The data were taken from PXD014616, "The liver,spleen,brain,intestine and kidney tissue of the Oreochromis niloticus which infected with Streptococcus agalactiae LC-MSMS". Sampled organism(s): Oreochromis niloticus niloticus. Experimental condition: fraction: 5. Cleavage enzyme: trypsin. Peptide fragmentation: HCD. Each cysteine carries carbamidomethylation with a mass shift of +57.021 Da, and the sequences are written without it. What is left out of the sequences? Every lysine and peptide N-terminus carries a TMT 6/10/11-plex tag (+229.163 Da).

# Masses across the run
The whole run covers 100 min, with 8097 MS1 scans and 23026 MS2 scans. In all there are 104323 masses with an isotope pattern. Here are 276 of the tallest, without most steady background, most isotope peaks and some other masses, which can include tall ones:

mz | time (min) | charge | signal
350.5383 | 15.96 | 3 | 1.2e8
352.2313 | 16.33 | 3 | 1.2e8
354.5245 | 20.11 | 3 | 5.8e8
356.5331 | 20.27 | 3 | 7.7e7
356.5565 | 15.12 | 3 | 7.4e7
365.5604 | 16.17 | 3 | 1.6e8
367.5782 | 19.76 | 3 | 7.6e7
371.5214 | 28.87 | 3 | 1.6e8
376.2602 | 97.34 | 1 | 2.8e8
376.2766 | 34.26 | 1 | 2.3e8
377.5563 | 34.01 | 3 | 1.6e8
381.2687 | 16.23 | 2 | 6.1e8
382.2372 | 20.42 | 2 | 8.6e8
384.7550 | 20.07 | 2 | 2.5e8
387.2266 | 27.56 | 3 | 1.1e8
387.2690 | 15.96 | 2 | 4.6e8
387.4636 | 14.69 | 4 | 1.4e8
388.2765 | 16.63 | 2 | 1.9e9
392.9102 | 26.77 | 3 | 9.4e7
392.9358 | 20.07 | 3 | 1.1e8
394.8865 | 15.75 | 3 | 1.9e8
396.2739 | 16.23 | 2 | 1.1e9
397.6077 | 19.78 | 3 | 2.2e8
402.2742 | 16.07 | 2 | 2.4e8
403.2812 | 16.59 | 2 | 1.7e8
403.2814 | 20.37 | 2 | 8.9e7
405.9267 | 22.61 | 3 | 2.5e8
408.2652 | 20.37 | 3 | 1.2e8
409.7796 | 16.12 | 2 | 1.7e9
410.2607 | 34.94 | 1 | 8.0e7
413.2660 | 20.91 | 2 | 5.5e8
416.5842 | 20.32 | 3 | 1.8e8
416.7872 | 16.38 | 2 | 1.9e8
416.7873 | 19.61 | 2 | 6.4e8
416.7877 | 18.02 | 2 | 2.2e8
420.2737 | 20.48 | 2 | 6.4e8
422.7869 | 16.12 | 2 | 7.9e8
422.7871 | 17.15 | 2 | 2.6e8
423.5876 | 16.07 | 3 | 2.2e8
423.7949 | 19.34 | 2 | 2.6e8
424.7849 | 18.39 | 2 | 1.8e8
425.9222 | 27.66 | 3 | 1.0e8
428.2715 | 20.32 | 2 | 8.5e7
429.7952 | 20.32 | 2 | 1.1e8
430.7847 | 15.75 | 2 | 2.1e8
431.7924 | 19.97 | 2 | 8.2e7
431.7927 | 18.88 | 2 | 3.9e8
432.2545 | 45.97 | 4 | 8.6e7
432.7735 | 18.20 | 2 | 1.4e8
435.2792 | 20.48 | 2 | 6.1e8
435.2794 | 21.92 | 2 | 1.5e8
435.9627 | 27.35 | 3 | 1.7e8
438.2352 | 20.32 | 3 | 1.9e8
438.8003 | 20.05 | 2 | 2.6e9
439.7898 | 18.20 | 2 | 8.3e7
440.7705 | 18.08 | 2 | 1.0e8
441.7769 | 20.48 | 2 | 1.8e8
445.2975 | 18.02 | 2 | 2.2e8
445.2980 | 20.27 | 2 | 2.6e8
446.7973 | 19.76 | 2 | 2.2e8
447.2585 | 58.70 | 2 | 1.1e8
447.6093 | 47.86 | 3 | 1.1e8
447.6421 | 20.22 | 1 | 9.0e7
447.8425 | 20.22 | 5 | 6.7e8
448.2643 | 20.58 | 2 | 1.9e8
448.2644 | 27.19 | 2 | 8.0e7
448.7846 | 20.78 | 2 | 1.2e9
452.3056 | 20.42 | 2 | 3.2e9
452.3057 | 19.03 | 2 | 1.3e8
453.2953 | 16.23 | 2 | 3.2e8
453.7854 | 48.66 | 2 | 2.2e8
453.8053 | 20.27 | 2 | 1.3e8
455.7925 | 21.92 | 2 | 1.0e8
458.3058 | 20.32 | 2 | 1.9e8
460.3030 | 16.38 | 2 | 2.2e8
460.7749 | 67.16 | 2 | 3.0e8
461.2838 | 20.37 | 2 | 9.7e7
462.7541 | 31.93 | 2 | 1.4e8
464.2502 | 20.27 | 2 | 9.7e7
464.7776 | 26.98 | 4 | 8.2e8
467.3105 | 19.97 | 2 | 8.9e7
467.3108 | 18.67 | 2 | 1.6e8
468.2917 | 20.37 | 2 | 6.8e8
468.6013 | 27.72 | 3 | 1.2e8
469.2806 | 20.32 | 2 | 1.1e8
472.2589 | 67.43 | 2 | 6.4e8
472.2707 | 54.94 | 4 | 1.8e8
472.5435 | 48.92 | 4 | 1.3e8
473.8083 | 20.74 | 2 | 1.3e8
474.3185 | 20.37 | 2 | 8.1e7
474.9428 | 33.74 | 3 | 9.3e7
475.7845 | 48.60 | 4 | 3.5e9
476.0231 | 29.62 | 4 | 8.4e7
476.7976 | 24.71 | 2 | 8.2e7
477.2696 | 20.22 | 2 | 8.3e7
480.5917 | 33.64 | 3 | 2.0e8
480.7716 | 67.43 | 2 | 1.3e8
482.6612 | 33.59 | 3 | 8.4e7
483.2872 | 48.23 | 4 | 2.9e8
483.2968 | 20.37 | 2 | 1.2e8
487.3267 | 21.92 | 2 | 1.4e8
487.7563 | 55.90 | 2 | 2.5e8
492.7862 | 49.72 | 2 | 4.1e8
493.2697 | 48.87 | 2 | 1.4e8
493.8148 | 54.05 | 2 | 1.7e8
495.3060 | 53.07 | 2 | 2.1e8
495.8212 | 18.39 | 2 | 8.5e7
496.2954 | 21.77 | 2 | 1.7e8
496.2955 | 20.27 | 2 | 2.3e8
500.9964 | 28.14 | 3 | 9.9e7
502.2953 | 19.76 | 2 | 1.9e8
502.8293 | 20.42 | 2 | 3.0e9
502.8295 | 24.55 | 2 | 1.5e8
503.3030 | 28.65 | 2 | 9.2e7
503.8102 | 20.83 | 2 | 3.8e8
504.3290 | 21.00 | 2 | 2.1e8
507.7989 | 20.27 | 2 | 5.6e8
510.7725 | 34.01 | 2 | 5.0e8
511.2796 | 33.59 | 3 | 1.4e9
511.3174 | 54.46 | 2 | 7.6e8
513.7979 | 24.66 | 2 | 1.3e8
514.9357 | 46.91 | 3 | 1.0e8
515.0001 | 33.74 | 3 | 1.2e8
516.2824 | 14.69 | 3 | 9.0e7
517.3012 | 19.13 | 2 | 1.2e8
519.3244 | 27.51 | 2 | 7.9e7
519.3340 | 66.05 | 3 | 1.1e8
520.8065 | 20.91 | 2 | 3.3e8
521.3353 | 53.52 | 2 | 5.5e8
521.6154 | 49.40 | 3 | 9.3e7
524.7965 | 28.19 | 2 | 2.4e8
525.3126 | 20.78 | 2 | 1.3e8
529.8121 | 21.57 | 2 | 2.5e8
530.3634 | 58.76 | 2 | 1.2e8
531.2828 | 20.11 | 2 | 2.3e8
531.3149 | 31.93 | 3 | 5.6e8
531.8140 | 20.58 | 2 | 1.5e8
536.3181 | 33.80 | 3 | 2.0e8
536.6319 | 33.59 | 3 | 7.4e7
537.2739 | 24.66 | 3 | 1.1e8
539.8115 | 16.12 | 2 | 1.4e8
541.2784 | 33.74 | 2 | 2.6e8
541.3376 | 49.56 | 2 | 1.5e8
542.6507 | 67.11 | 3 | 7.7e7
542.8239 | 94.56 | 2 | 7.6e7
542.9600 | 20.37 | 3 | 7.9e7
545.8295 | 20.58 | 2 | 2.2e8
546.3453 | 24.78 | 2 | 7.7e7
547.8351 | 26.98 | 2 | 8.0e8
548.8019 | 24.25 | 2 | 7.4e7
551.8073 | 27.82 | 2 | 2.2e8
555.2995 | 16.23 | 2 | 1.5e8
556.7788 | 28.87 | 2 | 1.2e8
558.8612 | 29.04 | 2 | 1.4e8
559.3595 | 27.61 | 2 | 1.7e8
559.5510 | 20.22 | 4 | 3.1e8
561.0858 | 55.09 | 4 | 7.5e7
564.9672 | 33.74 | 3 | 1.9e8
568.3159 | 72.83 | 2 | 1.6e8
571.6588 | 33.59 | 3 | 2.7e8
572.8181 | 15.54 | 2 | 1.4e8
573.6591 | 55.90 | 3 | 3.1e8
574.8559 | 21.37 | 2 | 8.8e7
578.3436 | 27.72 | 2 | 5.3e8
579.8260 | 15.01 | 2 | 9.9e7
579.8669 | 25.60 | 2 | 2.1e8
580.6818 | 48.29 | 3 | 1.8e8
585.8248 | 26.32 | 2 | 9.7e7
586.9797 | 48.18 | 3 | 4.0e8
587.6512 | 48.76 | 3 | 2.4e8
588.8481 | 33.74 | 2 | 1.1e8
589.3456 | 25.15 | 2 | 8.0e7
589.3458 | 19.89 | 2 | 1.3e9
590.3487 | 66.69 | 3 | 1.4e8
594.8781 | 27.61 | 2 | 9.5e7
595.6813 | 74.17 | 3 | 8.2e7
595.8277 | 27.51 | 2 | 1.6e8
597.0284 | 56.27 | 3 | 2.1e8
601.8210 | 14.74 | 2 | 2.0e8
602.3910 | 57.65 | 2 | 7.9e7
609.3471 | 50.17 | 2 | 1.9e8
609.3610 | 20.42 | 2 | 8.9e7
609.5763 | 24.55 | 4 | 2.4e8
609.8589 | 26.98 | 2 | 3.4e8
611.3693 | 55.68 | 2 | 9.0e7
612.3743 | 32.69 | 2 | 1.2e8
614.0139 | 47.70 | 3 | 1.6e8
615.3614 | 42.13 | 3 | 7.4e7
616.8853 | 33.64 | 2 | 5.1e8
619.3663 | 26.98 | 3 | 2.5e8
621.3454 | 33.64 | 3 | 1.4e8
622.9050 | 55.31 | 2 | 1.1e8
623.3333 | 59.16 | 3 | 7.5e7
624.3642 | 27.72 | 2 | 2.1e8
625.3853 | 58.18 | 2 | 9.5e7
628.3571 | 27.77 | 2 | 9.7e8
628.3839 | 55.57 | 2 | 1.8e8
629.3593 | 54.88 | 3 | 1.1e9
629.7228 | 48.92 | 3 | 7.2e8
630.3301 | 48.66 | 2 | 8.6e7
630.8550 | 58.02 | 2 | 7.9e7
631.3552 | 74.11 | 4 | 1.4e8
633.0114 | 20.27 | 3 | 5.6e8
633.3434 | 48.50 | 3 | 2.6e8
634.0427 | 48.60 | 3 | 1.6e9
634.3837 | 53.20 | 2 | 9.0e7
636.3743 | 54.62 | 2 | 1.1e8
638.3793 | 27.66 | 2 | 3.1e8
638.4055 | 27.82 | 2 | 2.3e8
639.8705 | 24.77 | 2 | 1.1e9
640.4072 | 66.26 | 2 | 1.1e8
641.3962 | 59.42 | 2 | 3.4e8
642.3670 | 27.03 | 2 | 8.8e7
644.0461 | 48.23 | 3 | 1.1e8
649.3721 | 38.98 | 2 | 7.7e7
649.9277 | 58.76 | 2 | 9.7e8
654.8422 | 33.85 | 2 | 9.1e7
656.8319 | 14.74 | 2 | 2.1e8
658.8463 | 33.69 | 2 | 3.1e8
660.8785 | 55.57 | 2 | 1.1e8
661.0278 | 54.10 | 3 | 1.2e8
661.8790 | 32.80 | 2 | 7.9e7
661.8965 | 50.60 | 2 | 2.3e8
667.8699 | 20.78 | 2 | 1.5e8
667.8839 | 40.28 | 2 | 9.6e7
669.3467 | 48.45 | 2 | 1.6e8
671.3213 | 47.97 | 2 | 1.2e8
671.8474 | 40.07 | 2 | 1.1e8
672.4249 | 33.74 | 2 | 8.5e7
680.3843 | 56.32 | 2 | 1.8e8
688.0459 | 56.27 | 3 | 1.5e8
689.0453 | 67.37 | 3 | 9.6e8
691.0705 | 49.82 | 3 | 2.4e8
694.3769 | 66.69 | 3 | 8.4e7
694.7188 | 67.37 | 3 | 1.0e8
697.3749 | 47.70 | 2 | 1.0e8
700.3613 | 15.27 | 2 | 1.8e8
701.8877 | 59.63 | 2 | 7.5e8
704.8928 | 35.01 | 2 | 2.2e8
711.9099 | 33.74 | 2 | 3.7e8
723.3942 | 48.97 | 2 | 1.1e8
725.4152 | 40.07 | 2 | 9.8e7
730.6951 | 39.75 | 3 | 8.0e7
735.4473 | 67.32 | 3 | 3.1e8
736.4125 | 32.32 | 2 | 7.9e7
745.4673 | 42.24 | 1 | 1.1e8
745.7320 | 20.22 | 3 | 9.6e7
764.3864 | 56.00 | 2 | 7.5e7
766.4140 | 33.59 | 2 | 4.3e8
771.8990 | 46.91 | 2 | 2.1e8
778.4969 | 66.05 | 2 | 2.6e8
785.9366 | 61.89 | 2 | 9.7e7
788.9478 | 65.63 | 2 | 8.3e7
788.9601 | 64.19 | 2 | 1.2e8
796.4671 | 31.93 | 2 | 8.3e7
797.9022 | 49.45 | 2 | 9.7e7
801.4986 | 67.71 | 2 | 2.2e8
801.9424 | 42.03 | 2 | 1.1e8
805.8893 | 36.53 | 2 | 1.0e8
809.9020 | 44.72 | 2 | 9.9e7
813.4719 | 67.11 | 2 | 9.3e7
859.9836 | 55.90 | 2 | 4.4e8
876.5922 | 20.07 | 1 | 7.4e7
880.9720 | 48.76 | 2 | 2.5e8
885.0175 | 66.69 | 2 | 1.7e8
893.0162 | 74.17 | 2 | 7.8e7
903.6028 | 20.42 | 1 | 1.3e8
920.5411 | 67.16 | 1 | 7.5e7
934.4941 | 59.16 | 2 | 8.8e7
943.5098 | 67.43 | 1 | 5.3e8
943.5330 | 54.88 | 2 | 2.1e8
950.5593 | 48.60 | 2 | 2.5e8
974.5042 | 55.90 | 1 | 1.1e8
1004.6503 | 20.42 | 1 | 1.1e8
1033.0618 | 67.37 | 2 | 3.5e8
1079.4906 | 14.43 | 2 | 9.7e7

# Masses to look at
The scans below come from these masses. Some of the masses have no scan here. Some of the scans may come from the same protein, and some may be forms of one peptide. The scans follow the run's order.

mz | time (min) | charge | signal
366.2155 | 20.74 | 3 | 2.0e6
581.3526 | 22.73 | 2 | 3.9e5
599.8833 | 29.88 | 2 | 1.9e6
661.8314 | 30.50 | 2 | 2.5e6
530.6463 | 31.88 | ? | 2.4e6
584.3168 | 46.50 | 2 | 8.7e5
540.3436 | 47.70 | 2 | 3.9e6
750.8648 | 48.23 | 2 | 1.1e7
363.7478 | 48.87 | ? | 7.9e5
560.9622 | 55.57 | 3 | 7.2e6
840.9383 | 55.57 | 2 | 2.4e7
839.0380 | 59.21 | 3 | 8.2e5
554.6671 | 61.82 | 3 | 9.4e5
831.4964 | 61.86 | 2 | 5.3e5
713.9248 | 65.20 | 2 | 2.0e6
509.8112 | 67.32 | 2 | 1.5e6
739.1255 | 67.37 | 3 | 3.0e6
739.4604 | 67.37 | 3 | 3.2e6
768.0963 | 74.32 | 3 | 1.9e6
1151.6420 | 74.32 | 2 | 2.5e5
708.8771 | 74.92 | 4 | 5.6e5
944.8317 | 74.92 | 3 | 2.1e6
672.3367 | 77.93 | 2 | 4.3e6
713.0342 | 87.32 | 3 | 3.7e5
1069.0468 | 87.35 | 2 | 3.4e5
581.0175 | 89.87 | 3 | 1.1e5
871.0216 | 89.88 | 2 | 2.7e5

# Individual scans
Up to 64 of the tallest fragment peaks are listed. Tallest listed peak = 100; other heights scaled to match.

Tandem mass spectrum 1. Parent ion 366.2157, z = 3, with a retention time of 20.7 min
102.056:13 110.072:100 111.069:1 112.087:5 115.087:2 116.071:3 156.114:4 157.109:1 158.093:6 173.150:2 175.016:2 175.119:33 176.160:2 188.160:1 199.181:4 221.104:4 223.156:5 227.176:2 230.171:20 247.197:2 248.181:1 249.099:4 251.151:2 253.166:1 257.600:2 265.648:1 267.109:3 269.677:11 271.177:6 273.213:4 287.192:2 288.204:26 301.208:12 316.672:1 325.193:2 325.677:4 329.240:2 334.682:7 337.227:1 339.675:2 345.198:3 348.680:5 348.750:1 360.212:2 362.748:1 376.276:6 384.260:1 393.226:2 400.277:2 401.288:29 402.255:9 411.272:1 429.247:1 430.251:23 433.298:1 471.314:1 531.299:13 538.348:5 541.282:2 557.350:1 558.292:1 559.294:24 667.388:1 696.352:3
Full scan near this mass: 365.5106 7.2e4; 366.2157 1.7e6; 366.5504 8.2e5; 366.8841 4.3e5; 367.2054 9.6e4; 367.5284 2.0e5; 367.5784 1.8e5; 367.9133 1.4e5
Best hit: AEEHILR
Confidence: 0.99
Protein: RNA helicase (IFIH1, A0A669DLH0)
Fragment ions: 110.072 is Imm-H, 175.119 is y1, 401.288 is y3, 288.204 is y2, 559.294 is b3, 430.251 is b2, 230.171 is whole tag, 102.056 is Imm-E, 531.299 is a3, 301.208 is b1, 269.677 is y4++, 402.255 is a2, 271.177 is y2-NH3, 158.093 is y1-NH3, 538.348 is y4, 348.680 is b4++, 112.087 is Imm-R-NH3, 223.156 is internal HI-CO, 199.181 is internal IL-CO, 273.213 is a1, 249.099 is internal EH-H2O, 696.352 is b4, 267.109 is internal EH, 227.176 is internal IL, 251.151 is internal HI, 541.282 is b3-H2O, 339.675 is b4-H2O++, 325.193 is y5-H2O++, 360.212 is precursor-H2O+++, 667.388 is y5, 384.260 is y3-NH3, 157.109 is y1-H2O

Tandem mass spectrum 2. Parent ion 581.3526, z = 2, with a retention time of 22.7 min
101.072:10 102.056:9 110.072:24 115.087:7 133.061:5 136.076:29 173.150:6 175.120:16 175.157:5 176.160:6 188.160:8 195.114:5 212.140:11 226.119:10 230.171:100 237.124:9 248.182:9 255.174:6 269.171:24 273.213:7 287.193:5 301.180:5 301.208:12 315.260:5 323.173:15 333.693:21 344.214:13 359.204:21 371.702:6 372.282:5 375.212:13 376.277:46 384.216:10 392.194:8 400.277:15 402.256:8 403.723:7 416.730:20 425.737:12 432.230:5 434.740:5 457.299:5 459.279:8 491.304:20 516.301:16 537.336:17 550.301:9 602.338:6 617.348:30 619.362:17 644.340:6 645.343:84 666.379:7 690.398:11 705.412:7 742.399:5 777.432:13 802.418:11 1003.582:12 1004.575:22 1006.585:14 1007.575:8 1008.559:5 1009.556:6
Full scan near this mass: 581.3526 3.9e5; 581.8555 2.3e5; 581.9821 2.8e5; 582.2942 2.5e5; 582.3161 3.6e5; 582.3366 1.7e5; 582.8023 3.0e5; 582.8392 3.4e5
Best hit: NLSGGQK
Confidence: 0.90
Protein: Cholesterol transporter ABCA5 (ABCA5, A0A669DXQ2)
Fragment ions: 230.171 is whole tag, 376.277 is y1, 344.214 is b1, 101.072 is Imm-Q, 705.412 is y5, 457.299 is b2, 301.180 is y4-NH3++

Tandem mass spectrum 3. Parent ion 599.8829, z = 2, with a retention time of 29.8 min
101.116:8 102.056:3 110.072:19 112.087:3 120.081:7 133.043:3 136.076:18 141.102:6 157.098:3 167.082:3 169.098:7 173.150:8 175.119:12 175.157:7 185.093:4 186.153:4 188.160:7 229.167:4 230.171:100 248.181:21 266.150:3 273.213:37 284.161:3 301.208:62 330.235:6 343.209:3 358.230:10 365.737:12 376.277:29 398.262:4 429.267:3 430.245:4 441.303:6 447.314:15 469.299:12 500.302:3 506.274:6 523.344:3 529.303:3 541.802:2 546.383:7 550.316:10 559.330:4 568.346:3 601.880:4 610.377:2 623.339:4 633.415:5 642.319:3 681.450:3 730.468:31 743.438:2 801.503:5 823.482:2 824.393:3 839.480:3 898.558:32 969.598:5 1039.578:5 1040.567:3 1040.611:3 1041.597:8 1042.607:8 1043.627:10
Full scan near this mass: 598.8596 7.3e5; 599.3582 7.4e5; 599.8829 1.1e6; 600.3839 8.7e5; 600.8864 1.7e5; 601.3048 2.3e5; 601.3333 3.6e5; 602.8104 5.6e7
Best hit: APAPSVAK
Confidence: 0.99
Protein: 60S ribosomal protein L7a (RPL7A, A0A669DAF1)
Fragment ions: 230.171 is whole tag, 301.208 is b1, 273.213 is a1, 898.558 is y7, 730.468 is y5, 376.277 is y1, 447.314 is y2, 365.737 is y5++, 469.299 is b3, 546.383 is y3, 169.098 is internal PA, 441.303 is a3, 141.102 is internal PA-CO, 801.503 is y6, 633.415 is y4, 185.093 is internal PS, 398.262 is b2, 157.098 is internal PS-CO, 167.082 is internal PS-H2O, 266.150 is internal PAP, 284.161 is internal PSV, 823.482 is b7

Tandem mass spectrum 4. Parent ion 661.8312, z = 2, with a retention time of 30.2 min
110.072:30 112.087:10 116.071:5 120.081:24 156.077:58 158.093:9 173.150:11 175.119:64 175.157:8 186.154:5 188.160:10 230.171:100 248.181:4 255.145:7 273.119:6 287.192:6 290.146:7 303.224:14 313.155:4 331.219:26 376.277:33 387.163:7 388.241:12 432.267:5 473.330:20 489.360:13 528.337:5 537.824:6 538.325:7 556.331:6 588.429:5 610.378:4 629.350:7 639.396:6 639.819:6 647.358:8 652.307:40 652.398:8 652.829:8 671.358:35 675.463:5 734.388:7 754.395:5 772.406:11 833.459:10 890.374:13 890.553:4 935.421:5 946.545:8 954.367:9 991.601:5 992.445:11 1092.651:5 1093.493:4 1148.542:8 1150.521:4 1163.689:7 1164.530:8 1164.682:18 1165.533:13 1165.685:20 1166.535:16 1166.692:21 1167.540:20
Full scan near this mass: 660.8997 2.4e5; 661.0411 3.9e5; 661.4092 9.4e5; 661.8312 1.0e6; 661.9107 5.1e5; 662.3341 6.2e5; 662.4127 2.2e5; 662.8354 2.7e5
Best hit: TGPADTFNDR
Confidence: 0.99
Protein: Leucine--tRNA ligase, cytoplasmic (LARS1, A0A669DDJ5)
Fragment ions: 230.171 is whole tag, 175.119 is y1, 652.307 is y5, 671.358 is b5, 331.219 is b1, 120.081 is Imm-F, 303.224 is a1, 388.241 is b2, 992.445 is y9, 772.406 is b6, 112.087 is Imm-R-NH3, 158.093 is y1-NH3, 1148.542 is b9, 652.829 is precursor-H2O++, 387.163 is y3-NH3, 538.325 is b4-H2O, 290.146 is y2, 556.331 is b4, 273.119 is y2-NH3, 935.421 is y8, 754.395 is b6-H2O, 528.337 is a4
Probably mixed in: TTSQSVIK, charge 2, m/z 661.41; its peaks: 376.277 is y1, 432.267 is b2, 489.360 is y2, 588.429 is y3, 647.358 is b4, 675.463 is y4, 734.388 is b5, 833.459 is b6, 890.553 is y6, 946.545 is b7, 991.601 is y7

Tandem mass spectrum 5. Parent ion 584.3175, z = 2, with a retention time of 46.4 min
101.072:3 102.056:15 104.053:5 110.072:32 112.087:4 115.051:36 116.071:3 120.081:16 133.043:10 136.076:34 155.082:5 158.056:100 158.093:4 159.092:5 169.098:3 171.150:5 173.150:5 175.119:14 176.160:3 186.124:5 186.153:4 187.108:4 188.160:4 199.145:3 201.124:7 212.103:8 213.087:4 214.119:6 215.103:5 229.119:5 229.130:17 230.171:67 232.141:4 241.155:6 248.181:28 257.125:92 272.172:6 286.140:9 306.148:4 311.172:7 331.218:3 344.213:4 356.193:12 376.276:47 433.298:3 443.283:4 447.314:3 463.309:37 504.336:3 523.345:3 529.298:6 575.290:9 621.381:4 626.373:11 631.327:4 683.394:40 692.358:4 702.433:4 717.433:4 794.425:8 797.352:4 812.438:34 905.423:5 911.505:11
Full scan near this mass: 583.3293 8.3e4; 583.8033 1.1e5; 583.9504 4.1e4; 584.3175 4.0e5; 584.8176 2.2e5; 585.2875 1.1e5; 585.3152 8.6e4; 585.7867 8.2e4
Best hit: unknown

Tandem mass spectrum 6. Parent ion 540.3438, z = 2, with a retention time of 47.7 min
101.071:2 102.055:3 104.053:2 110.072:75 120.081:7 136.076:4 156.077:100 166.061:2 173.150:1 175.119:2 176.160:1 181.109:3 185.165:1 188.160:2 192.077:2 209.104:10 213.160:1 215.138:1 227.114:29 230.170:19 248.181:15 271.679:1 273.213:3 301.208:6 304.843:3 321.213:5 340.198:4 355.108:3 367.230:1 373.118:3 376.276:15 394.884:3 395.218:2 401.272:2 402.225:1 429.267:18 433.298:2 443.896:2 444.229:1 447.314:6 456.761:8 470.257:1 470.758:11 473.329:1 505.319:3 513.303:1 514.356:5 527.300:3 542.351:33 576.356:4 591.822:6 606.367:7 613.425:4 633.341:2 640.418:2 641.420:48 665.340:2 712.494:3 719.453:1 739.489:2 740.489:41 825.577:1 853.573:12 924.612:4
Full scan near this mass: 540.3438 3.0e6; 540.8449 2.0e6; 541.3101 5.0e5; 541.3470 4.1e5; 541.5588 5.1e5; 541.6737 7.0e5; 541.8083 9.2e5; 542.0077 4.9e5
Best hit: AQLVVIAH
Confidence: 0.99
Protein: 60S ribosomal protein L7a (RPL7A, A0A669DAF1)
Fragment ions: 156.077 is y1, 110.072 is Imm-H, 641.420 is b4, 740.489 is b5, 542.351 is b3, 227.114 is y2, 230.170 is whole tag, 429.267 is b2, 853.573 is b6, 209.104 is y2-H2O, 301.208 is b1, 514.356 is a3, 924.612 is b7, 613.425 is a4, 340.198 is y3, 712.494 is a5, 273.213 is a1, 401.272 is a2, 101.071 is Imm-Q, 825.577 is a6, 185.165 is internal LV-CO, 213.160 is internal LV

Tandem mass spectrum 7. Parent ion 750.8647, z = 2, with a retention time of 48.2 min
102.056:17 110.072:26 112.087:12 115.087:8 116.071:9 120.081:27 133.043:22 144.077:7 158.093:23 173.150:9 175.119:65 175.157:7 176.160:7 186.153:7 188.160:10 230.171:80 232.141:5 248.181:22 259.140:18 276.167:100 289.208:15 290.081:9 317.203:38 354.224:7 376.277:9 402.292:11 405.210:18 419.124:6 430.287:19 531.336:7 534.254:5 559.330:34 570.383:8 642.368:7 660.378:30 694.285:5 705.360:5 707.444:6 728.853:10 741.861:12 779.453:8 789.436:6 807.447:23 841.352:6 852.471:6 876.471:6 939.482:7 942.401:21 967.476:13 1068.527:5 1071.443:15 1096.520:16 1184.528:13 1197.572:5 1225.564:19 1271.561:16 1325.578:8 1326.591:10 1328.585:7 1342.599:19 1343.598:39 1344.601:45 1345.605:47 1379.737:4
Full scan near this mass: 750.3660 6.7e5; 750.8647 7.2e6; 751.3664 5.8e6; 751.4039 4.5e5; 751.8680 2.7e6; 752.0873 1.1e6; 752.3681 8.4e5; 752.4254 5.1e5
Best hit: SLETFCEETR
Confidence: 0.99
Protein: Leucine--tRNA ligase, cytoplasmic (LARS1, A0A669DDJ5)
Fragment ions: 276.167 is y2, 230.171 is whole tag, 175.119 is y1, 317.203 is b1, 559.330 is b3, 660.378 is b4, 120.081 is Imm-F, 158.093 is y1-NH3, 807.447 is b5, 133.043 is Imm-C(cam), 942.401 is y7, 430.287 is b2, 1225.564 is b8, 405.210 is y3, 259.140 is y2-NH3, 102.056 is Imm-E, 1096.520 is b7, 289.208 is a1, 1071.443 is y8, 967.476 is b6, 1184.528 is y9, 112.087 is Imm-R-NH3, 741.861 is precursor-H2O++, 402.292 is a2, 290.081 is internal CE, 779.453 is a5, 531.336 is a3, 939.482 is a6, 642.368 is b4-H2O, 841.352 is y6, 419.124 is internal CEE, 789.436 is b5-H2O, 694.285 is y5, 1068.527 is a7, 1197.572 is a8, 534.254 is y4

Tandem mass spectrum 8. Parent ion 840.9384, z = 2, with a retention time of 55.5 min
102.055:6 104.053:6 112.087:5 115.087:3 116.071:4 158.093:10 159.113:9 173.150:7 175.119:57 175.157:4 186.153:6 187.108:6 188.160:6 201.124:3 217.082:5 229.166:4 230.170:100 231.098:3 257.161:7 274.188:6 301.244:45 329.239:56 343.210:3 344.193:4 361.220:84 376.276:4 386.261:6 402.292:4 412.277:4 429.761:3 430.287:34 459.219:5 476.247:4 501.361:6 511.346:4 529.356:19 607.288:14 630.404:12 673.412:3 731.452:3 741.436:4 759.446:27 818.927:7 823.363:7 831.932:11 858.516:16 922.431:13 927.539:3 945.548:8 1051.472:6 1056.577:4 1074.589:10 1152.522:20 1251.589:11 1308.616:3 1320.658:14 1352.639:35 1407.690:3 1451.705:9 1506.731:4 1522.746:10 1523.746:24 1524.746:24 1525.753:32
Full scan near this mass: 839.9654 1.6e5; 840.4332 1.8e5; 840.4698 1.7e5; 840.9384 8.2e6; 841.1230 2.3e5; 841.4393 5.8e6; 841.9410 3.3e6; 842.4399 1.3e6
Best hit: VTVTEVSEMDSVR
Confidence: 0.99
Protein: Epiplakin 1 (EPPK1, A0A669EMH9)
Fragment ions: 230.170 is whole tag, 361.220 is y3, 175.119 is y1, 329.239 is b1, 301.244 is a1, 1352.639 is y12, 430.287 is b2, 759.446 is b5, 1152.522 is y10, 529.356 is b3, 858.516 is b6, 607.288 is y5, 1320.658 is b10, 922.431 is y8, 630.404 is b4, 1251.589 is y11, 831.932 is precursor-H2O++, 158.093 is y1-NH3, 1074.589 is b8, 159.113 is internal VS-CO, 945.548 is b7, 823.363 is y7, 257.161 is y2-NH3, 187.108 is internal VS, 501.361 is a3, 104.053 is Imm-M, 274.188 is y2, 102.055 is Imm-E, 1051.472 is y9, 112.087 is Imm-R-NH3, 217.082 is internal SE, 459.219 is y4-NH3, 344.193 is y3-NH3, 1056.577 is b8-H2O, 511.346 is b3-H2O, 412.277 is b2-H2O, 402.292 is a2, 741.436 is b5-H2O, 476.247 is y4, 1407.690 is b11, 731.452 is a5, 343.210 is y3-H2O, 201.124 is internal TV, 927.539 is b7-H2O, 231.098 is internal TE

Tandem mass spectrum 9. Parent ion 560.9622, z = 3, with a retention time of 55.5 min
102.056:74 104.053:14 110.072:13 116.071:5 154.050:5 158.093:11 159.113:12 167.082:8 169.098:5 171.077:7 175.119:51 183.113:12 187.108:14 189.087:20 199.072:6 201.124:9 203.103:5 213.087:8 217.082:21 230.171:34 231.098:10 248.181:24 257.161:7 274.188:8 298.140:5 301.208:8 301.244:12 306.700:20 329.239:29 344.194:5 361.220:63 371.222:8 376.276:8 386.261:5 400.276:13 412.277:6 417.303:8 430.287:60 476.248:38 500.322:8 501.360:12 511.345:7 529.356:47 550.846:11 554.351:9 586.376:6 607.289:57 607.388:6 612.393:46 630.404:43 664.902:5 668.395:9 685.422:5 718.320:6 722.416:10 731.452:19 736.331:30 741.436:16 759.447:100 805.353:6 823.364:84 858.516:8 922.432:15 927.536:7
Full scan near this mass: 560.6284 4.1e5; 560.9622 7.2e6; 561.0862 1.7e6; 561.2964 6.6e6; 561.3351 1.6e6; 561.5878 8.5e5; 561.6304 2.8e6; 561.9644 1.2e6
Same neutral mass as scan 8, in a different charge state and at about the same time. Shared peaks include that scan's b6, y1, y2, y3, y4, y5, y7 and y8.
Best hit: VTVTEVSEMDSVR
Confidence: 0.99
Protein: Epiplakin 1 (EPPK1, A0A669EMH9)
Fragment ions: 759.447 is b5, 823.364 is y7, 102.056 is Imm-E, 361.220 is y3, 430.287 is b2, 607.289 is y5, 175.119 is y1, 529.356 is b3, 612.393 is b4-H2O, 630.404 is b4, 476.248 is y4, 230.171 is whole tag, 736.331 is y6, 329.239 is b1, 217.082 is internal SE, 189.087 is internal SE-CO, 731.452 is a5, 741.436 is b5-H2O, 922.432 is y8, 187.108 is internal VS, 104.053 is Imm-M, 159.113 is internal VS-CO, 183.113 is internal TV-H2O, 301.244 is a1, 501.360 is a3, 158.093 is y1-NH3, 231.098 is internal TE, 201.124 is internal TV, 274.188 is y2, 858.516 is b6, 213.087 is internal TE-H2O, 257.161 is y2-NH3, 511.345 is b3-H2O, 927.536 is b7-H2O, 199.072 is internal SE-H2O, 805.353 is y7-H2O, 718.320 is y6-H2O, 412.277 is b2-H2O, 203.103 is internal TE-CO, 344.194 is y3-NH3, 169.098 is internal VS-H2O

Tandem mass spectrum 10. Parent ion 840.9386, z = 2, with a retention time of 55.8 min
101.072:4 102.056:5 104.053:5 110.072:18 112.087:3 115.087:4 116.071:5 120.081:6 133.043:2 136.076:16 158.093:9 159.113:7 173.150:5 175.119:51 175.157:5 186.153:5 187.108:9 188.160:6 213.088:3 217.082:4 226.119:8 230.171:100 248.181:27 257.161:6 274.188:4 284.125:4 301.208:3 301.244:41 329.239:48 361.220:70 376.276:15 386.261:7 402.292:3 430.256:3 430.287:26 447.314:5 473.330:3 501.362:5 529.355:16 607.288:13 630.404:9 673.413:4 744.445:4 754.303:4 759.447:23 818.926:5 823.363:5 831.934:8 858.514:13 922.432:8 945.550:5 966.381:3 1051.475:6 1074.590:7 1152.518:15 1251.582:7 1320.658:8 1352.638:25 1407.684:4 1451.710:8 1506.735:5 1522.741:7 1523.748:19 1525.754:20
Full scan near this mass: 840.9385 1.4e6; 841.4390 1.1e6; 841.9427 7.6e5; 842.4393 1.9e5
Same precursor as scan 8 and at about the same time. Shared peaks include scan 8's y3, y5, y7, y8, y9, y10, y11 and y12.
Best hit: VTVTEVSEMDSVR
Confidence: 0.99
Protein: Epiplakin 1 (EPPK1, A0A669EMH9)
Fragment ions: 230.171 is whole tag, 361.220 is y3, 175.119 is y1, 329.239 is b1, 301.244 is a1, 430.287 is b2, 1352.638 is y12, 759.447 is b5, 529.355 is b3, 1152.518 is y10, 858.514 is b6, 607.288 is y5, 158.093 is y1-NH3, 630.404 is b4, 187.108 is internal VS, 922.432 is y8, 831.934 is precursor-H2O++, 1320.658 is b10, 1074.590 is b8, 1251.582 is y11, 159.113 is internal VS-CO, 257.161 is y2-NH3, 1051.475 is y9, 501.362 is a3, 102.056 is Imm-E, 104.053 is Imm-M, 945.550 is b7, 823.363 is y7, 217.082 is internal SE, 1407.684 is b11, 274.188 is y2, 112.087 is Imm-R-NH3, 402.292 is a2

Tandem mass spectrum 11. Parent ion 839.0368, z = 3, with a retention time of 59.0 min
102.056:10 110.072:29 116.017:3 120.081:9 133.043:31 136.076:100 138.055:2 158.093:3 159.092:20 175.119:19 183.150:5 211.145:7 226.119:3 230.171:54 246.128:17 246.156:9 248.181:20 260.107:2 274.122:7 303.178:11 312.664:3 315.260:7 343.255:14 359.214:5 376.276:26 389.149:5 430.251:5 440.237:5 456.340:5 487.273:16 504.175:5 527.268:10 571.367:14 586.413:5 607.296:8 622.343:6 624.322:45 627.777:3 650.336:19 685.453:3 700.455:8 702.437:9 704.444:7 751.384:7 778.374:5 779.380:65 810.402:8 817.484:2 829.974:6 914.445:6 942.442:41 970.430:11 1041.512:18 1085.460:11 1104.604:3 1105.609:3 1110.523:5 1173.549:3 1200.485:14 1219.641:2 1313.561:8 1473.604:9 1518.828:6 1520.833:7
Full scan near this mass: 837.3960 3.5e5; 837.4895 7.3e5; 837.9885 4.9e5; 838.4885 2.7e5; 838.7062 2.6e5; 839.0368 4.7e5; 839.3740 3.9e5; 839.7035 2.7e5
Best hit: EAGYEYVCIDDCWPSHQR at M+1
Confidence: 0.90
Protein: Alpha-galactosidase (GLA, I3J2M7)
Fragment ions: 136.076 is Imm-Y, 779.380 is b5, 230.171 is whole tag, 624.322 is y5, 942.442 is b6, 133.043 is Imm-C(cam), 110.072 is Imm-H, 159.092 is Imm-W, 175.119 is y1, 650.336 is b4, 1041.512 is b7, 246.128 is internal CI-CO, 487.273 is b3, 1200.485 is y9, 1085.460 is y8, 970.430 is y7, 303.178 is y2, 102.056 is Imm-E, 527.268 is y4, 1473.604 is y11, 810.402 is y6, 607.296 is y5-NH3, 1313.561 is y10, 751.384 is a5, 274.122 is internal CI, 914.445 is a6, 622.343 is a4, 440.237 is y3, 359.214 is b1, 389.149 is internal CID, 504.175 is internal CIDD, 430.251 is b2, 158.093 is y1-NH3, 312.664 is y5++, 260.107 is internal VC

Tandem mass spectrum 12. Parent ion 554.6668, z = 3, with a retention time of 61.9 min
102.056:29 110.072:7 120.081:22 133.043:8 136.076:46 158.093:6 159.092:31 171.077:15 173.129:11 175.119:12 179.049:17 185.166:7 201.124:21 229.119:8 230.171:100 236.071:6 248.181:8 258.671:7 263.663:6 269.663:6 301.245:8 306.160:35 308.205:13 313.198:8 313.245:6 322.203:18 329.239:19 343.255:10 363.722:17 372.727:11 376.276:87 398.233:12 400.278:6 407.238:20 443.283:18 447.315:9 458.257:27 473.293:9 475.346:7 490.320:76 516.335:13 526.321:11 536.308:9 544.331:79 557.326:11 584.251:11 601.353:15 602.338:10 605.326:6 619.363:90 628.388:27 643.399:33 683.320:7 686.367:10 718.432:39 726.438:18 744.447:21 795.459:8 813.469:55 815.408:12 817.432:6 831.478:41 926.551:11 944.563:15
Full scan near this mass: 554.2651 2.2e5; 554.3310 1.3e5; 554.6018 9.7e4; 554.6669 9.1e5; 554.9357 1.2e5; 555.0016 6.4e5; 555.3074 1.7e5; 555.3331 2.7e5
Best hit: VNTVTSLVENK
Confidence: 0.99
Protein: 60S ribosomal protein L7a (RPL7A, A0A669DAF1)
Fragment ions: 230.171 is whole tag, 619.363 is y3, 376.276 is y1, 544.331 is b3, 490.320 is y2, 813.469 is b6-H2O, 831.478 is b6, 718.432 is y4, 643.399 is b4, 102.056 is Imm-E, 201.124 is internal TV, 744.447 is b5, 329.239 is b1, 443.283 is b2, 726.438 is b5-H2O, 944.563 is b7, 601.353 is y3-H2O, 516.335 is a3, 173.129 is internal TV-CO, 526.321 is b3-H2O, 926.551 is b7-H2O, 602.338 is y3-NH3, 473.293 is y2-NH3, 229.119 is internal VE, 301.245 is a1

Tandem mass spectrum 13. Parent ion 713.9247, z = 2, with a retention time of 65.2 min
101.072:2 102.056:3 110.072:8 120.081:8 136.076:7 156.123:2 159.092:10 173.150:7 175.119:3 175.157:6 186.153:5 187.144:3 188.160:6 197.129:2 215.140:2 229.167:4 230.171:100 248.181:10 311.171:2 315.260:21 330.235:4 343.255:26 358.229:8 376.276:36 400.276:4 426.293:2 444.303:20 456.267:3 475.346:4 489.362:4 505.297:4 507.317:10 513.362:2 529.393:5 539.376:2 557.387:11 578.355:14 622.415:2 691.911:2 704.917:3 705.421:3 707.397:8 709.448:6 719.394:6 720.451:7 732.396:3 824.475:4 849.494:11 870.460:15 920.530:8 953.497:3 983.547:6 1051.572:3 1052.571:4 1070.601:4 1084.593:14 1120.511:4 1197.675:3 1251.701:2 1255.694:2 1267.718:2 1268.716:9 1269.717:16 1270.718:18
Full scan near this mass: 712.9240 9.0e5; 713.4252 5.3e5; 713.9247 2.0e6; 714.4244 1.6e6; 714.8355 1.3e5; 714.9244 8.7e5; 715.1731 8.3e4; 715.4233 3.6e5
Best hit: ITIYEAMK
Confidence: 0.99
Protein: Epiplakin 1 (EPPK1, A0A669EMH9)
Fragment ions: 230.171 is whole tag, 376.276 is y1, 343.255 is b1, 315.260 is a1, 444.303 is b2, 870.460 is y5, 578.355 is y3, 1084.593 is y7, 849.494 is b5, 557.387 is b3, 507.317 is y2, 920.530 is b6, 707.397 is y4, 136.076 is Imm-Y, 720.451 is b4, 983.547 is y6, 529.393 is a3, 1052.571 is b7 isotope, 1051.572 is b7, 102.056 is Imm-E, 705.421 is precursor-H2O++ isotope, 704.917 is precursor-H2O++, 187.144 is internal TI-CO, 426.293 is b2-H2O, 539.376 is b3-H2O, 197.129 is internal TI-H2O, 215.140 is internal TI

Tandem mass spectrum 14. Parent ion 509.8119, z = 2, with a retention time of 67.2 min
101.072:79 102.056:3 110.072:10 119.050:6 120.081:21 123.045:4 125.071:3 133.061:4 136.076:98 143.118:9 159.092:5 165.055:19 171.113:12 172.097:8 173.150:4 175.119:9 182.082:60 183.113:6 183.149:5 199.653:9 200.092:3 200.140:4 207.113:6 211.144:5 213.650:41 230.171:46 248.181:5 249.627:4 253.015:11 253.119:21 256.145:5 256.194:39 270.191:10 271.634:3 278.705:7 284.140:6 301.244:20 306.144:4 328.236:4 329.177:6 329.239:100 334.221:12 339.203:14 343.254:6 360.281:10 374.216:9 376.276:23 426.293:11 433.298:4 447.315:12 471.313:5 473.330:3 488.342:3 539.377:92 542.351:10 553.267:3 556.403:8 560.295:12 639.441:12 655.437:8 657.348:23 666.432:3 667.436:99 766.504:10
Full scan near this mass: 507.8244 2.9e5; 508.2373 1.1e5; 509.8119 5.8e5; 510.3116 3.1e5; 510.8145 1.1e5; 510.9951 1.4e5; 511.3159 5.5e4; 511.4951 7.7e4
Best hit: VPIQVAY
Confidence: 0.98
Protein: Epiplakin 1 (EPPK1, A0A669EMH9)
Fragment ions: 329.239 is b1, 667.436 is b4, 136.076 is Imm-Y, 539.377 is b3, 101.072 is Imm-Q, 182.082 is y1, 230.171 is whole tag, 253.119 is y2, 301.244 is a1, 339.203 is internal PIQ, 639.441 is a4, 171.113 is internal VA, 426.293 is b2, 766.504 is b5, 143.118 is internal VA-CO, 183.149 is internal PI-CO, 211.144 is internal PI

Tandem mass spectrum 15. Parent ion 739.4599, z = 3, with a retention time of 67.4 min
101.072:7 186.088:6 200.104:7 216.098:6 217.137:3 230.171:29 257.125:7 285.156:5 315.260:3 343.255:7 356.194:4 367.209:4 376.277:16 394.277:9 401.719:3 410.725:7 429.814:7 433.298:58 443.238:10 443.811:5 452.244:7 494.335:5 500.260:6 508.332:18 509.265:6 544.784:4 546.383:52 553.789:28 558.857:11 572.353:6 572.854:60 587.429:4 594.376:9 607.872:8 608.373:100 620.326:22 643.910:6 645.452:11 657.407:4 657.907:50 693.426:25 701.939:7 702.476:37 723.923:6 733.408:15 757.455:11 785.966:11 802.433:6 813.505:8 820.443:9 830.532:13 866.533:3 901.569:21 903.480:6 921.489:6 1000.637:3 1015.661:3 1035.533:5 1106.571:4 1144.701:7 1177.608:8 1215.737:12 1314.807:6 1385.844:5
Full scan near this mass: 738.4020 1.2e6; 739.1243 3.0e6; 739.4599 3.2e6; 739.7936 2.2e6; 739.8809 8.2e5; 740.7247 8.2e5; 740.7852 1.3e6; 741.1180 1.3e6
Best hit: KLSVEEAVAQGVIGK at M+1
Confidence: 0.99
Protein: Epiplakin 1 (EPPK1, A0A669EMH9)
Fragment ions: 608.373 is b7++, 572.854 is b6++, 433.298 is y2, 546.383 is y3, 657.907 is b8++, 702.476 is y5, 230.171 is whole tag, 693.426 is b9++, 901.569 is y7, 508.332 is b5++, 376.277 is y1, 830.532 is y6, 1215.737 is b7, 757.455 is b10++, 645.452 is y4, 785.966 is b11++, 394.277 is b3++, 813.505 is y6-NH3, 1144.701 is b6, 101.072 is Imm-Q, 200.104 is internal AQ, 257.125 is internal AQG, 186.088 is internal QG, 1314.807 is b8, 443.811 is b4++, 1385.844 is b9, 285.156 is internal QGV, 587.429 is b1, 356.194 is internal VAQG, 1000.637 is y8, 1015.661 is b5

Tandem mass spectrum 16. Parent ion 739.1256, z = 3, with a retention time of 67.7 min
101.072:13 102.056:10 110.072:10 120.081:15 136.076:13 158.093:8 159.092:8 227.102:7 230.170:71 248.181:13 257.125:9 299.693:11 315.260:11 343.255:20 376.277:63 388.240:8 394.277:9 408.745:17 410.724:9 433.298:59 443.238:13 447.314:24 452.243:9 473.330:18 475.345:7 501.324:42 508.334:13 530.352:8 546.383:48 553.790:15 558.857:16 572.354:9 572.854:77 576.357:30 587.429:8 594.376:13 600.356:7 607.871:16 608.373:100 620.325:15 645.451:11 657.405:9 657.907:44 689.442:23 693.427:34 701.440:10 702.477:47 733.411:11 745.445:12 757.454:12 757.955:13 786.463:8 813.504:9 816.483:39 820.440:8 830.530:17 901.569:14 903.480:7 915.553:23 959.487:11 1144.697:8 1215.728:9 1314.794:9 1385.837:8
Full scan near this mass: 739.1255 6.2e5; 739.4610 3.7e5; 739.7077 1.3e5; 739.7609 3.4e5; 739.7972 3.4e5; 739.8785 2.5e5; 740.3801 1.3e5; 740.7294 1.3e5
Best hit: KLSVEEAVAQGVIGK
Confidence: 0.99
Protein: Epiplakin 1 (EPPK1, A0A669EMH9)
Fragment ions: 608.373 is b7++, 572.854 is b6++, 230.170 is whole tag, 376.277 is y1, 433.298 is y2, 546.383 is y3, 702.477 is y5, 657.907 is b8++, 693.427 is b9++, 830.530 is y6, 901.569 is y7, 101.072 is Imm-Q, 508.334 is b5++, 757.955 is b10++ isotope, 757.454 is b10++, 645.451 is y4, 102.056 is Imm-E, 394.277 is b3++, 813.504 is y6-NH3, 257.125 is internal AQG, 1215.728 is b7, 1144.697 is b6, 587.429 is b1, 1385.837 is b9
Probably mixed in: ASIPFAVVGSNQQIEAK, charge 3, m/z 739.76; its peaks: 388.240 is b2, 447.314 is y2, 501.324 is b3, 576.357 is y3, 689.442 is y4, 745.445 is b5, 816.483 is b6, 915.553 is b7

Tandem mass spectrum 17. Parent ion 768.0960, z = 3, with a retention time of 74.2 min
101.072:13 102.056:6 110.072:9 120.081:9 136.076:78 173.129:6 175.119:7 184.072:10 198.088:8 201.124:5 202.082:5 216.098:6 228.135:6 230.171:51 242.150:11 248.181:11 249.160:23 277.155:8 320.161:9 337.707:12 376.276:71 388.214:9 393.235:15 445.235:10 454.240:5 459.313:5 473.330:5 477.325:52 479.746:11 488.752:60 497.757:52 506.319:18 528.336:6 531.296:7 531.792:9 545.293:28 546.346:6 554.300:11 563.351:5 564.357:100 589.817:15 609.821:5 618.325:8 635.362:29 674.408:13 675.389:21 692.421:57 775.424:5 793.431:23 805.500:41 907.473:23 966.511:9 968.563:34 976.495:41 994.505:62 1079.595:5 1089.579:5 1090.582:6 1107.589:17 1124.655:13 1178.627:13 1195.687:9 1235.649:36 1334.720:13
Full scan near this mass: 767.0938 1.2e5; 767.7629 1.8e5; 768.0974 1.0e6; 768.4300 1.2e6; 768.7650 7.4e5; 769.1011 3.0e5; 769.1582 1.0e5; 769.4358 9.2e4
Best hit: YLEGTNSIAGVYLQSTK
Confidence: 0.99
Protein: Epiplakin 1 (EPPK1, A0A669EMH9)
Fragment ions: 564.357 is y3, 136.076 is Imm-Y, 376.276 is y1, 994.505 is b7, 692.421 is y4, 477.325 is y2, 230.171 is whole tag, 805.500 is y5, 976.495 is b7-H2O, 1235.649 is b10, 968.563 is y6, 635.362 is b3, 907.473 is b6, 793.431 is b5, 249.160 is internal YL-CO, 675.389 is y4-NH3, 506.319 is b2, 1107.589 is b8, 393.235 is b1, 101.072 is Imm-Q, 1334.720 is b11, 1178.627 is b9, 1124.655 is y8, 674.408 is y4-H2O, 337.707 is y4-H2O++, 242.150 is internal LQ, 184.072 is internal NS-H2O, 320.161 is internal GVY, 1195.687 is y9, 966.511 is a7, 198.088 is internal TN-H2O, 277.155 is internal YL, 216.098 is internal TN, 546.346 is y3-H2O, 228.135 is internal AGV, 102.056 is Imm-E, 1090.582 is b8-H2O isotope, 173.129 is internal SI-CO, 775.424 is b5-H2O, 1089.579 is b8-H2O, 1079.595 is a8, 202.082 is internal NS, 201.124 is internal SI, 459.313 is y2-H2O

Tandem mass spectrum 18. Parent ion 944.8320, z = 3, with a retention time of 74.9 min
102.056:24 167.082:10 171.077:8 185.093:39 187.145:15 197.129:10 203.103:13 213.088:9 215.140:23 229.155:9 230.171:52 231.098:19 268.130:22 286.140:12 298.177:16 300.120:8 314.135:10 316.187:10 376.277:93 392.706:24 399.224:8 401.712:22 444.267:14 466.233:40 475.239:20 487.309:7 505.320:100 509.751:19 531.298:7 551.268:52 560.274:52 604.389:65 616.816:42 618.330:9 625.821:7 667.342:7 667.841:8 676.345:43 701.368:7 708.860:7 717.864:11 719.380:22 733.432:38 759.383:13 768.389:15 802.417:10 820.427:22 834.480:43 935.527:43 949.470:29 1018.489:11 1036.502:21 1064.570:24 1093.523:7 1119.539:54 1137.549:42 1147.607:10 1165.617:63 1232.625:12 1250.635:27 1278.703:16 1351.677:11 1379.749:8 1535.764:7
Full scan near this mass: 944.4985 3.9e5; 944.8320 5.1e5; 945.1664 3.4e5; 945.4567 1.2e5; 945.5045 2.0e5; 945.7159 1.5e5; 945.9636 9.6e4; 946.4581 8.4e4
Best hit: VDSSTTESTITTTITETTEVEK at M+1
Confidence: 0.99
Protein: Epiplakin 1 (EPPK1, A0A669EMH9)
Fragment ions: 505.320 is y2, 376.277 is y1, 604.389 is y3, 1165.617 is y8, 1119.539 is b9-H2O, 230.171 is whole tag, 935.527 is y6, 834.480 is y5, 1137.549 is b9, 185.093 is internal TT-H2O, 733.432 is y4, 949.470 is b7, 1250.635 is b10, 102.056 is Imm-E, 1064.570 is y7, 215.140 is internal TI, 719.380 is b5, 820.427 is b6, 1036.502 is b8, 231.098 is internal TE, 1278.703 is y9, 298.177 is internal TIT-H2O, 187.145 is internal TI-CO, 444.267 is b2, 203.103 is internal TT, 1232.625 is b10-H2O, 1351.677 is b11, 1018.489 is b8-H2O, 1147.607 is y8-H2O, 197.129 is internal TI-H2O, 316.187 is internal TIT, 802.417 is b6-H2O, 213.088 is internal TE-H2O, 618.330 is b4, 1379.749 is y10, 487.309 is y2-H2O, 1535.764 is b13-H2O, 701.368 is b5-H2O, 531.298 is b3

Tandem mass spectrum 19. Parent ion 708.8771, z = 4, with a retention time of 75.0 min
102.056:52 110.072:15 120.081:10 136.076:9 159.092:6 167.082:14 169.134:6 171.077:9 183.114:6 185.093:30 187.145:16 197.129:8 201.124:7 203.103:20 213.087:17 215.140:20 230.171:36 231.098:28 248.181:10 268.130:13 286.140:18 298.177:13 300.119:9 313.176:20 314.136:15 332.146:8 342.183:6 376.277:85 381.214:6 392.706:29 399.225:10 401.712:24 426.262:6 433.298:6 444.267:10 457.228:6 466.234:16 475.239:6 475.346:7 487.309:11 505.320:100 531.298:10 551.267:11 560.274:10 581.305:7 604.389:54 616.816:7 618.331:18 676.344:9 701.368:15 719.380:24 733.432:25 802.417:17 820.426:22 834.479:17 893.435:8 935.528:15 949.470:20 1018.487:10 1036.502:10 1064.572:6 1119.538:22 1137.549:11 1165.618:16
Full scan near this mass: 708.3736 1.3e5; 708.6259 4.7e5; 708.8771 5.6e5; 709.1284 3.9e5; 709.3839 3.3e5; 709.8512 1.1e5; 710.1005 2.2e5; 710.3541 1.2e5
Best hit: VDSSTTESTITTTITETTEVEK at M+1
Confidence: 0.99
Protein: Epiplakin 1 (EPPK1, A0A669EMH9)
Fragment ions: 505.320 is y2, 376.277 is y1, 604.389 is y3, 102.056 is Imm-E, 230.171 is whole tag, 185.093 is internal TT-H2O, 231.098 is internal TE, 733.432 is y4, 719.380 is b5, 820.426 is b6, 1119.538 is b9-H2O, 949.470 is b7, 203.103 is internal TT, 215.140 is internal TI, 618.331 is b4, 802.417 is b6-H2O, 834.479 is y5, 213.087 is internal TE-H2O, 187.145 is internal TI-CO, 1165.618 is y8, 701.368 is b5-H2O, 314.136 is internal TTE-H2O, 935.528 is y6, 487.309 is y2-H2O, 1137.549 is b9, 444.267 is b2, 1018.487 is b8-H2O, 1036.502 is b8, 531.298 is b3, 332.146 is internal TTE, 197.129 is internal TI-H2O, 1064.572 is y7

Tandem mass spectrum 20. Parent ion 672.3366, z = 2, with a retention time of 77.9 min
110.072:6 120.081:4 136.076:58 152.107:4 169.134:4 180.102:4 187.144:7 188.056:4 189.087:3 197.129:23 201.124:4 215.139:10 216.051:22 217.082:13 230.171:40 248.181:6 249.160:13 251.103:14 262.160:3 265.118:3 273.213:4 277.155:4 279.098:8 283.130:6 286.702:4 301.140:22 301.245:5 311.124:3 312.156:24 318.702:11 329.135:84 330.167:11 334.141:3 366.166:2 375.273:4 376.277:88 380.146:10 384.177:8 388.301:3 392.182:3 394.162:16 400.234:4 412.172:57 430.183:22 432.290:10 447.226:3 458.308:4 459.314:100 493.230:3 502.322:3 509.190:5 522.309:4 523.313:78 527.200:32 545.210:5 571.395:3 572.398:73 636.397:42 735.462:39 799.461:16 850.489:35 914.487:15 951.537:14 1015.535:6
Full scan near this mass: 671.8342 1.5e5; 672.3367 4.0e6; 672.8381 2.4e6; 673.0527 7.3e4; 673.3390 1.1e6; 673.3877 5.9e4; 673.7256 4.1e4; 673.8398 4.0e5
Best hit: none found

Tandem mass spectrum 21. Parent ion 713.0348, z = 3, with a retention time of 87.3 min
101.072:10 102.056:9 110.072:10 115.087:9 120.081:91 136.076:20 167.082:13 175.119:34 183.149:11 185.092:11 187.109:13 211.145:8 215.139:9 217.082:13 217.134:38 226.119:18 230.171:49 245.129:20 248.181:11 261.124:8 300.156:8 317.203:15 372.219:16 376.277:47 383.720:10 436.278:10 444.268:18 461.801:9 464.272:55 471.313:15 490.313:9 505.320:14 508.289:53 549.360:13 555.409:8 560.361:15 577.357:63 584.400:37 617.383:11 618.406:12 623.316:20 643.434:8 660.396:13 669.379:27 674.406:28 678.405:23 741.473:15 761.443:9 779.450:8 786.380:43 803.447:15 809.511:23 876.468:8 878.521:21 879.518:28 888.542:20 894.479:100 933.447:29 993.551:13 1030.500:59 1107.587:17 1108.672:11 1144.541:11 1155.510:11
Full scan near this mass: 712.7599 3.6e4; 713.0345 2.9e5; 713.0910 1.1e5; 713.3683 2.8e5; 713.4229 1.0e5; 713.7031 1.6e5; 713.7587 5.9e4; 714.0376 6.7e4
Best hit: SFITTDVNPFYDSFVR
Confidence: 0.99
Protein: Leucine--tRNA ligase, cytoplasmic (LARS1, A0A669DDJ5)
Fragment ions: 894.479 is b6, 120.081 is Imm-F, 577.357 is b3, 1030.500 is y8, 464.272 is b2, 508.289 is y4, 230.171 is whole tag, 786.380 is y6, 217.134 is internal PF-CO, 175.119 is y1, 933.447 is y7, 678.405 is b4, 623.316 is y5, 136.076 is Imm-Y, 245.129 is internal PF, 1107.587 is b8, 317.203 is b1, 993.551 is b7, 217.082 is internal TD, 549.360 is a3, 660.396 is b4-H2O, 1144.541 is y9, 436.278 is a2, 761.443 is b5-H2O, 215.139 is internal IT, 779.450 is b5, 876.468 is b6-H2O

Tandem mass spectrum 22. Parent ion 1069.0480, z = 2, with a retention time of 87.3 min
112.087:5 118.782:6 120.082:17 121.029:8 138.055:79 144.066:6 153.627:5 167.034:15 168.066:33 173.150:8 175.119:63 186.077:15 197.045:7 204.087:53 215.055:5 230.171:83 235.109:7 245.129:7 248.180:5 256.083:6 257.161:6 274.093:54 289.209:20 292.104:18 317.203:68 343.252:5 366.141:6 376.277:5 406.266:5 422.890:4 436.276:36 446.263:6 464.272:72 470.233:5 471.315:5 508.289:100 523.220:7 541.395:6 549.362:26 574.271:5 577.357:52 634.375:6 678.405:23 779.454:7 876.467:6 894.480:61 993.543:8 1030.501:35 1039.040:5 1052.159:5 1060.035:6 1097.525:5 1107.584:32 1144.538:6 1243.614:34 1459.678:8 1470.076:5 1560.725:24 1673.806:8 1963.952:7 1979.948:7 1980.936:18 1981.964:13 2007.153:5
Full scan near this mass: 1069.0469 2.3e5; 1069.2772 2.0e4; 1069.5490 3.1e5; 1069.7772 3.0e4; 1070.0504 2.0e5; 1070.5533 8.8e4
Same neutral mass as scan 21, at another charge and at about the same time. The peaks in common include scan 21's b5, b6, b7, b8, y1, y4, y8 and y9.
Best hit: SFITTDVNPFYDSFVR
Confidence: 0.99
Protein: Leucine--tRNA ligase, cytoplasmic (LARS1, A0A669DDJ5)
Fragment ions: 508.289 is y4, 230.171 is whole tag, 464.272 is b2, 317.203 is b1, 175.119 is y1, 894.480 is b6, 577.357 is b3, 436.276 is a2, 1030.501 is y8, 1243.614 is y10, 1107.584 is b8, 549.362 is a3, 1560.725 is y13, 678.405 is b4, 289.209 is a1, 120.082 is Imm-F, 1673.806 is y14, 993.543 is b7, 1459.678 is y12, 523.220 is internal PFYD, 779.454 is b5, 235.109 is internal SF, 245.129 is internal PF, 1144.538 is y9, 876.467 is b6-H2O, 257.161 is y2-NH3, 1060.035 is precursor-H2O++, 446.263 is b2-H2O, 112.087 is Imm-R-NH3

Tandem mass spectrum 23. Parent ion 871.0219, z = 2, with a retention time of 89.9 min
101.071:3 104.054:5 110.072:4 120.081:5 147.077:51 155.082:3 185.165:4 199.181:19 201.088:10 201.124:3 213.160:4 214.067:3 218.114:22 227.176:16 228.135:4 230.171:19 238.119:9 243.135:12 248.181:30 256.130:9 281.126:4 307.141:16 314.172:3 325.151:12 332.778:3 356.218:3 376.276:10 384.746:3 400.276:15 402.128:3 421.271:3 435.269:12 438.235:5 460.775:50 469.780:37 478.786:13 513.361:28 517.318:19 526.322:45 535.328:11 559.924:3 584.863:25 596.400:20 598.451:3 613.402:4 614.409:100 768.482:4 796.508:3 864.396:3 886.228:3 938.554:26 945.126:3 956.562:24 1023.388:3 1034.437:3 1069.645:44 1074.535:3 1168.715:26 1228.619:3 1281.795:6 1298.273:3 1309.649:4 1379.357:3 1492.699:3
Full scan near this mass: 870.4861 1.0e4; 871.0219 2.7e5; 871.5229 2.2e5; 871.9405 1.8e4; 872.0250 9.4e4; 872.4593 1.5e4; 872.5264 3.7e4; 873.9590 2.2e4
Best hit: GLLTPGTSLVLLEAQ
Confidence: 0.99
Protein: Epiplakin 1 (EPPK1, A0A669EMH9)
Fragment ions: 614.409 is b4, 147.077 is y1, 1069.645 is b9, 513.361 is b3, 938.554 is b8-H2O, 1168.715 is b10, 956.562 is b8, 218.114 is y2, 596.400 is b4-H2O, 199.181 is internal LL-CO, 230.171 is whole tag, 227.176 is internal LL, 400.276 is b2, 243.135 is internal LE, 201.088 is y2-NH3, 256.130 is internal TPG, 238.119 is internal TPG-H2O, 1281.795 is b11, 768.482 is b6, 185.165 is internal LV-CO, 213.160 is internal LV, 356.218 is internal LLE, 314.172 is internal LEA, 155.082 is internal PG, 101.071 is Imm-Q, 201.124 is internal SL

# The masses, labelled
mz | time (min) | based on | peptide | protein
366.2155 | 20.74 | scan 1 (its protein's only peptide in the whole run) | AEEHILR | IFIH1 (rests on one peptide)
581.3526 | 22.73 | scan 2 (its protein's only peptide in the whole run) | NLSGGQK | ABCA5 (rests on one peptide)
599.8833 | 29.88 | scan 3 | APAPSVAK | RPL7A
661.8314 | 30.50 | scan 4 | TGPADTFNDR | LARS1
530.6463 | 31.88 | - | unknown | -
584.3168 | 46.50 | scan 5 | unknown | -
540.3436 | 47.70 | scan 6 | AQLVVIAH | RPL7A
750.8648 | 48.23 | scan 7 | SLETFCEETR | LARS1
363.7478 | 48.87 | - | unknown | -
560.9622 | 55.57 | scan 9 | VTVTEVSEMDSVR | EPPK1
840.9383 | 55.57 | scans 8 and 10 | VTVTEVSEMDSVR | EPPK1
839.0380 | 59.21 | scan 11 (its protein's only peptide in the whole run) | EAGYEYVCIDDCWPSHQR at M+1 | GLA (rests on one peptide)
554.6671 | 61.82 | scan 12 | VNTVTSLVENK | RPL7A
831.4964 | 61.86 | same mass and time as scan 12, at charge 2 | VNTVTSLVENK | RPL7A
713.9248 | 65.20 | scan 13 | ITIYEAMK | EPPK1
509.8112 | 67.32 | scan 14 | VPIQVAY | EPPK1
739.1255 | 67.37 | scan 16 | KLSVEEAVAQGVIGK | EPPK1
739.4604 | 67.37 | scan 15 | KLSVEEAVAQGVIGK at M+1 | EPPK1
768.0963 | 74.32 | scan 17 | YLEGTNSIAGVYLQSTK | EPPK1
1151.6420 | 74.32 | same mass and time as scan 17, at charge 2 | YLEGTNSIAGVYLQSTK | EPPK1
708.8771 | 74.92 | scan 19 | VDSSTTESTITTTITETTEVEK at M+1 | EPPK1
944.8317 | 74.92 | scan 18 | VDSSTTESTITTTITETTEVEK at M+1 | EPPK1
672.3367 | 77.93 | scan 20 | unknown | -
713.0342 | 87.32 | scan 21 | SFITTDVNPFYDSFVR | LARS1
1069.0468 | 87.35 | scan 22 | SFITTDVNPFYDSFVR | LARS1
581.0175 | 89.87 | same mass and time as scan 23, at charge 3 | GLLTPGTSLVLLEAQ | EPPK1
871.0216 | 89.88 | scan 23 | GLLTPGTSLVLLEAQ | EPPK1

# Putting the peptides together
- Scans 3, 6 and 12: 3 peptides of 60S ribosomal protein L7a (RPL7A, A0A669DAF1). These scans cover residues 28-35, 155-165 and 167-174 of its 281 residues.
- Scans 4, 7, 21 and 22: 3 peptides of Leucine--tRNA ligase, cytoplasmic (LARS1, A0A669DDJ5). These scans cover residues 205-220, 557-566 and 794-803 of its 1184 residues.
- Scans 8, 9, 10, 13, 14, 15, 16, 17, 18, 19 and 23: 7 peptides of Epiplakin 1 (EPPK1, A0A669EMH9). These scans cover residues 30-37, 1583-1597, 1688-1694, 1809-1830, 1862-1874, 1932-1946 and 2200-2216 of its 3952 residues.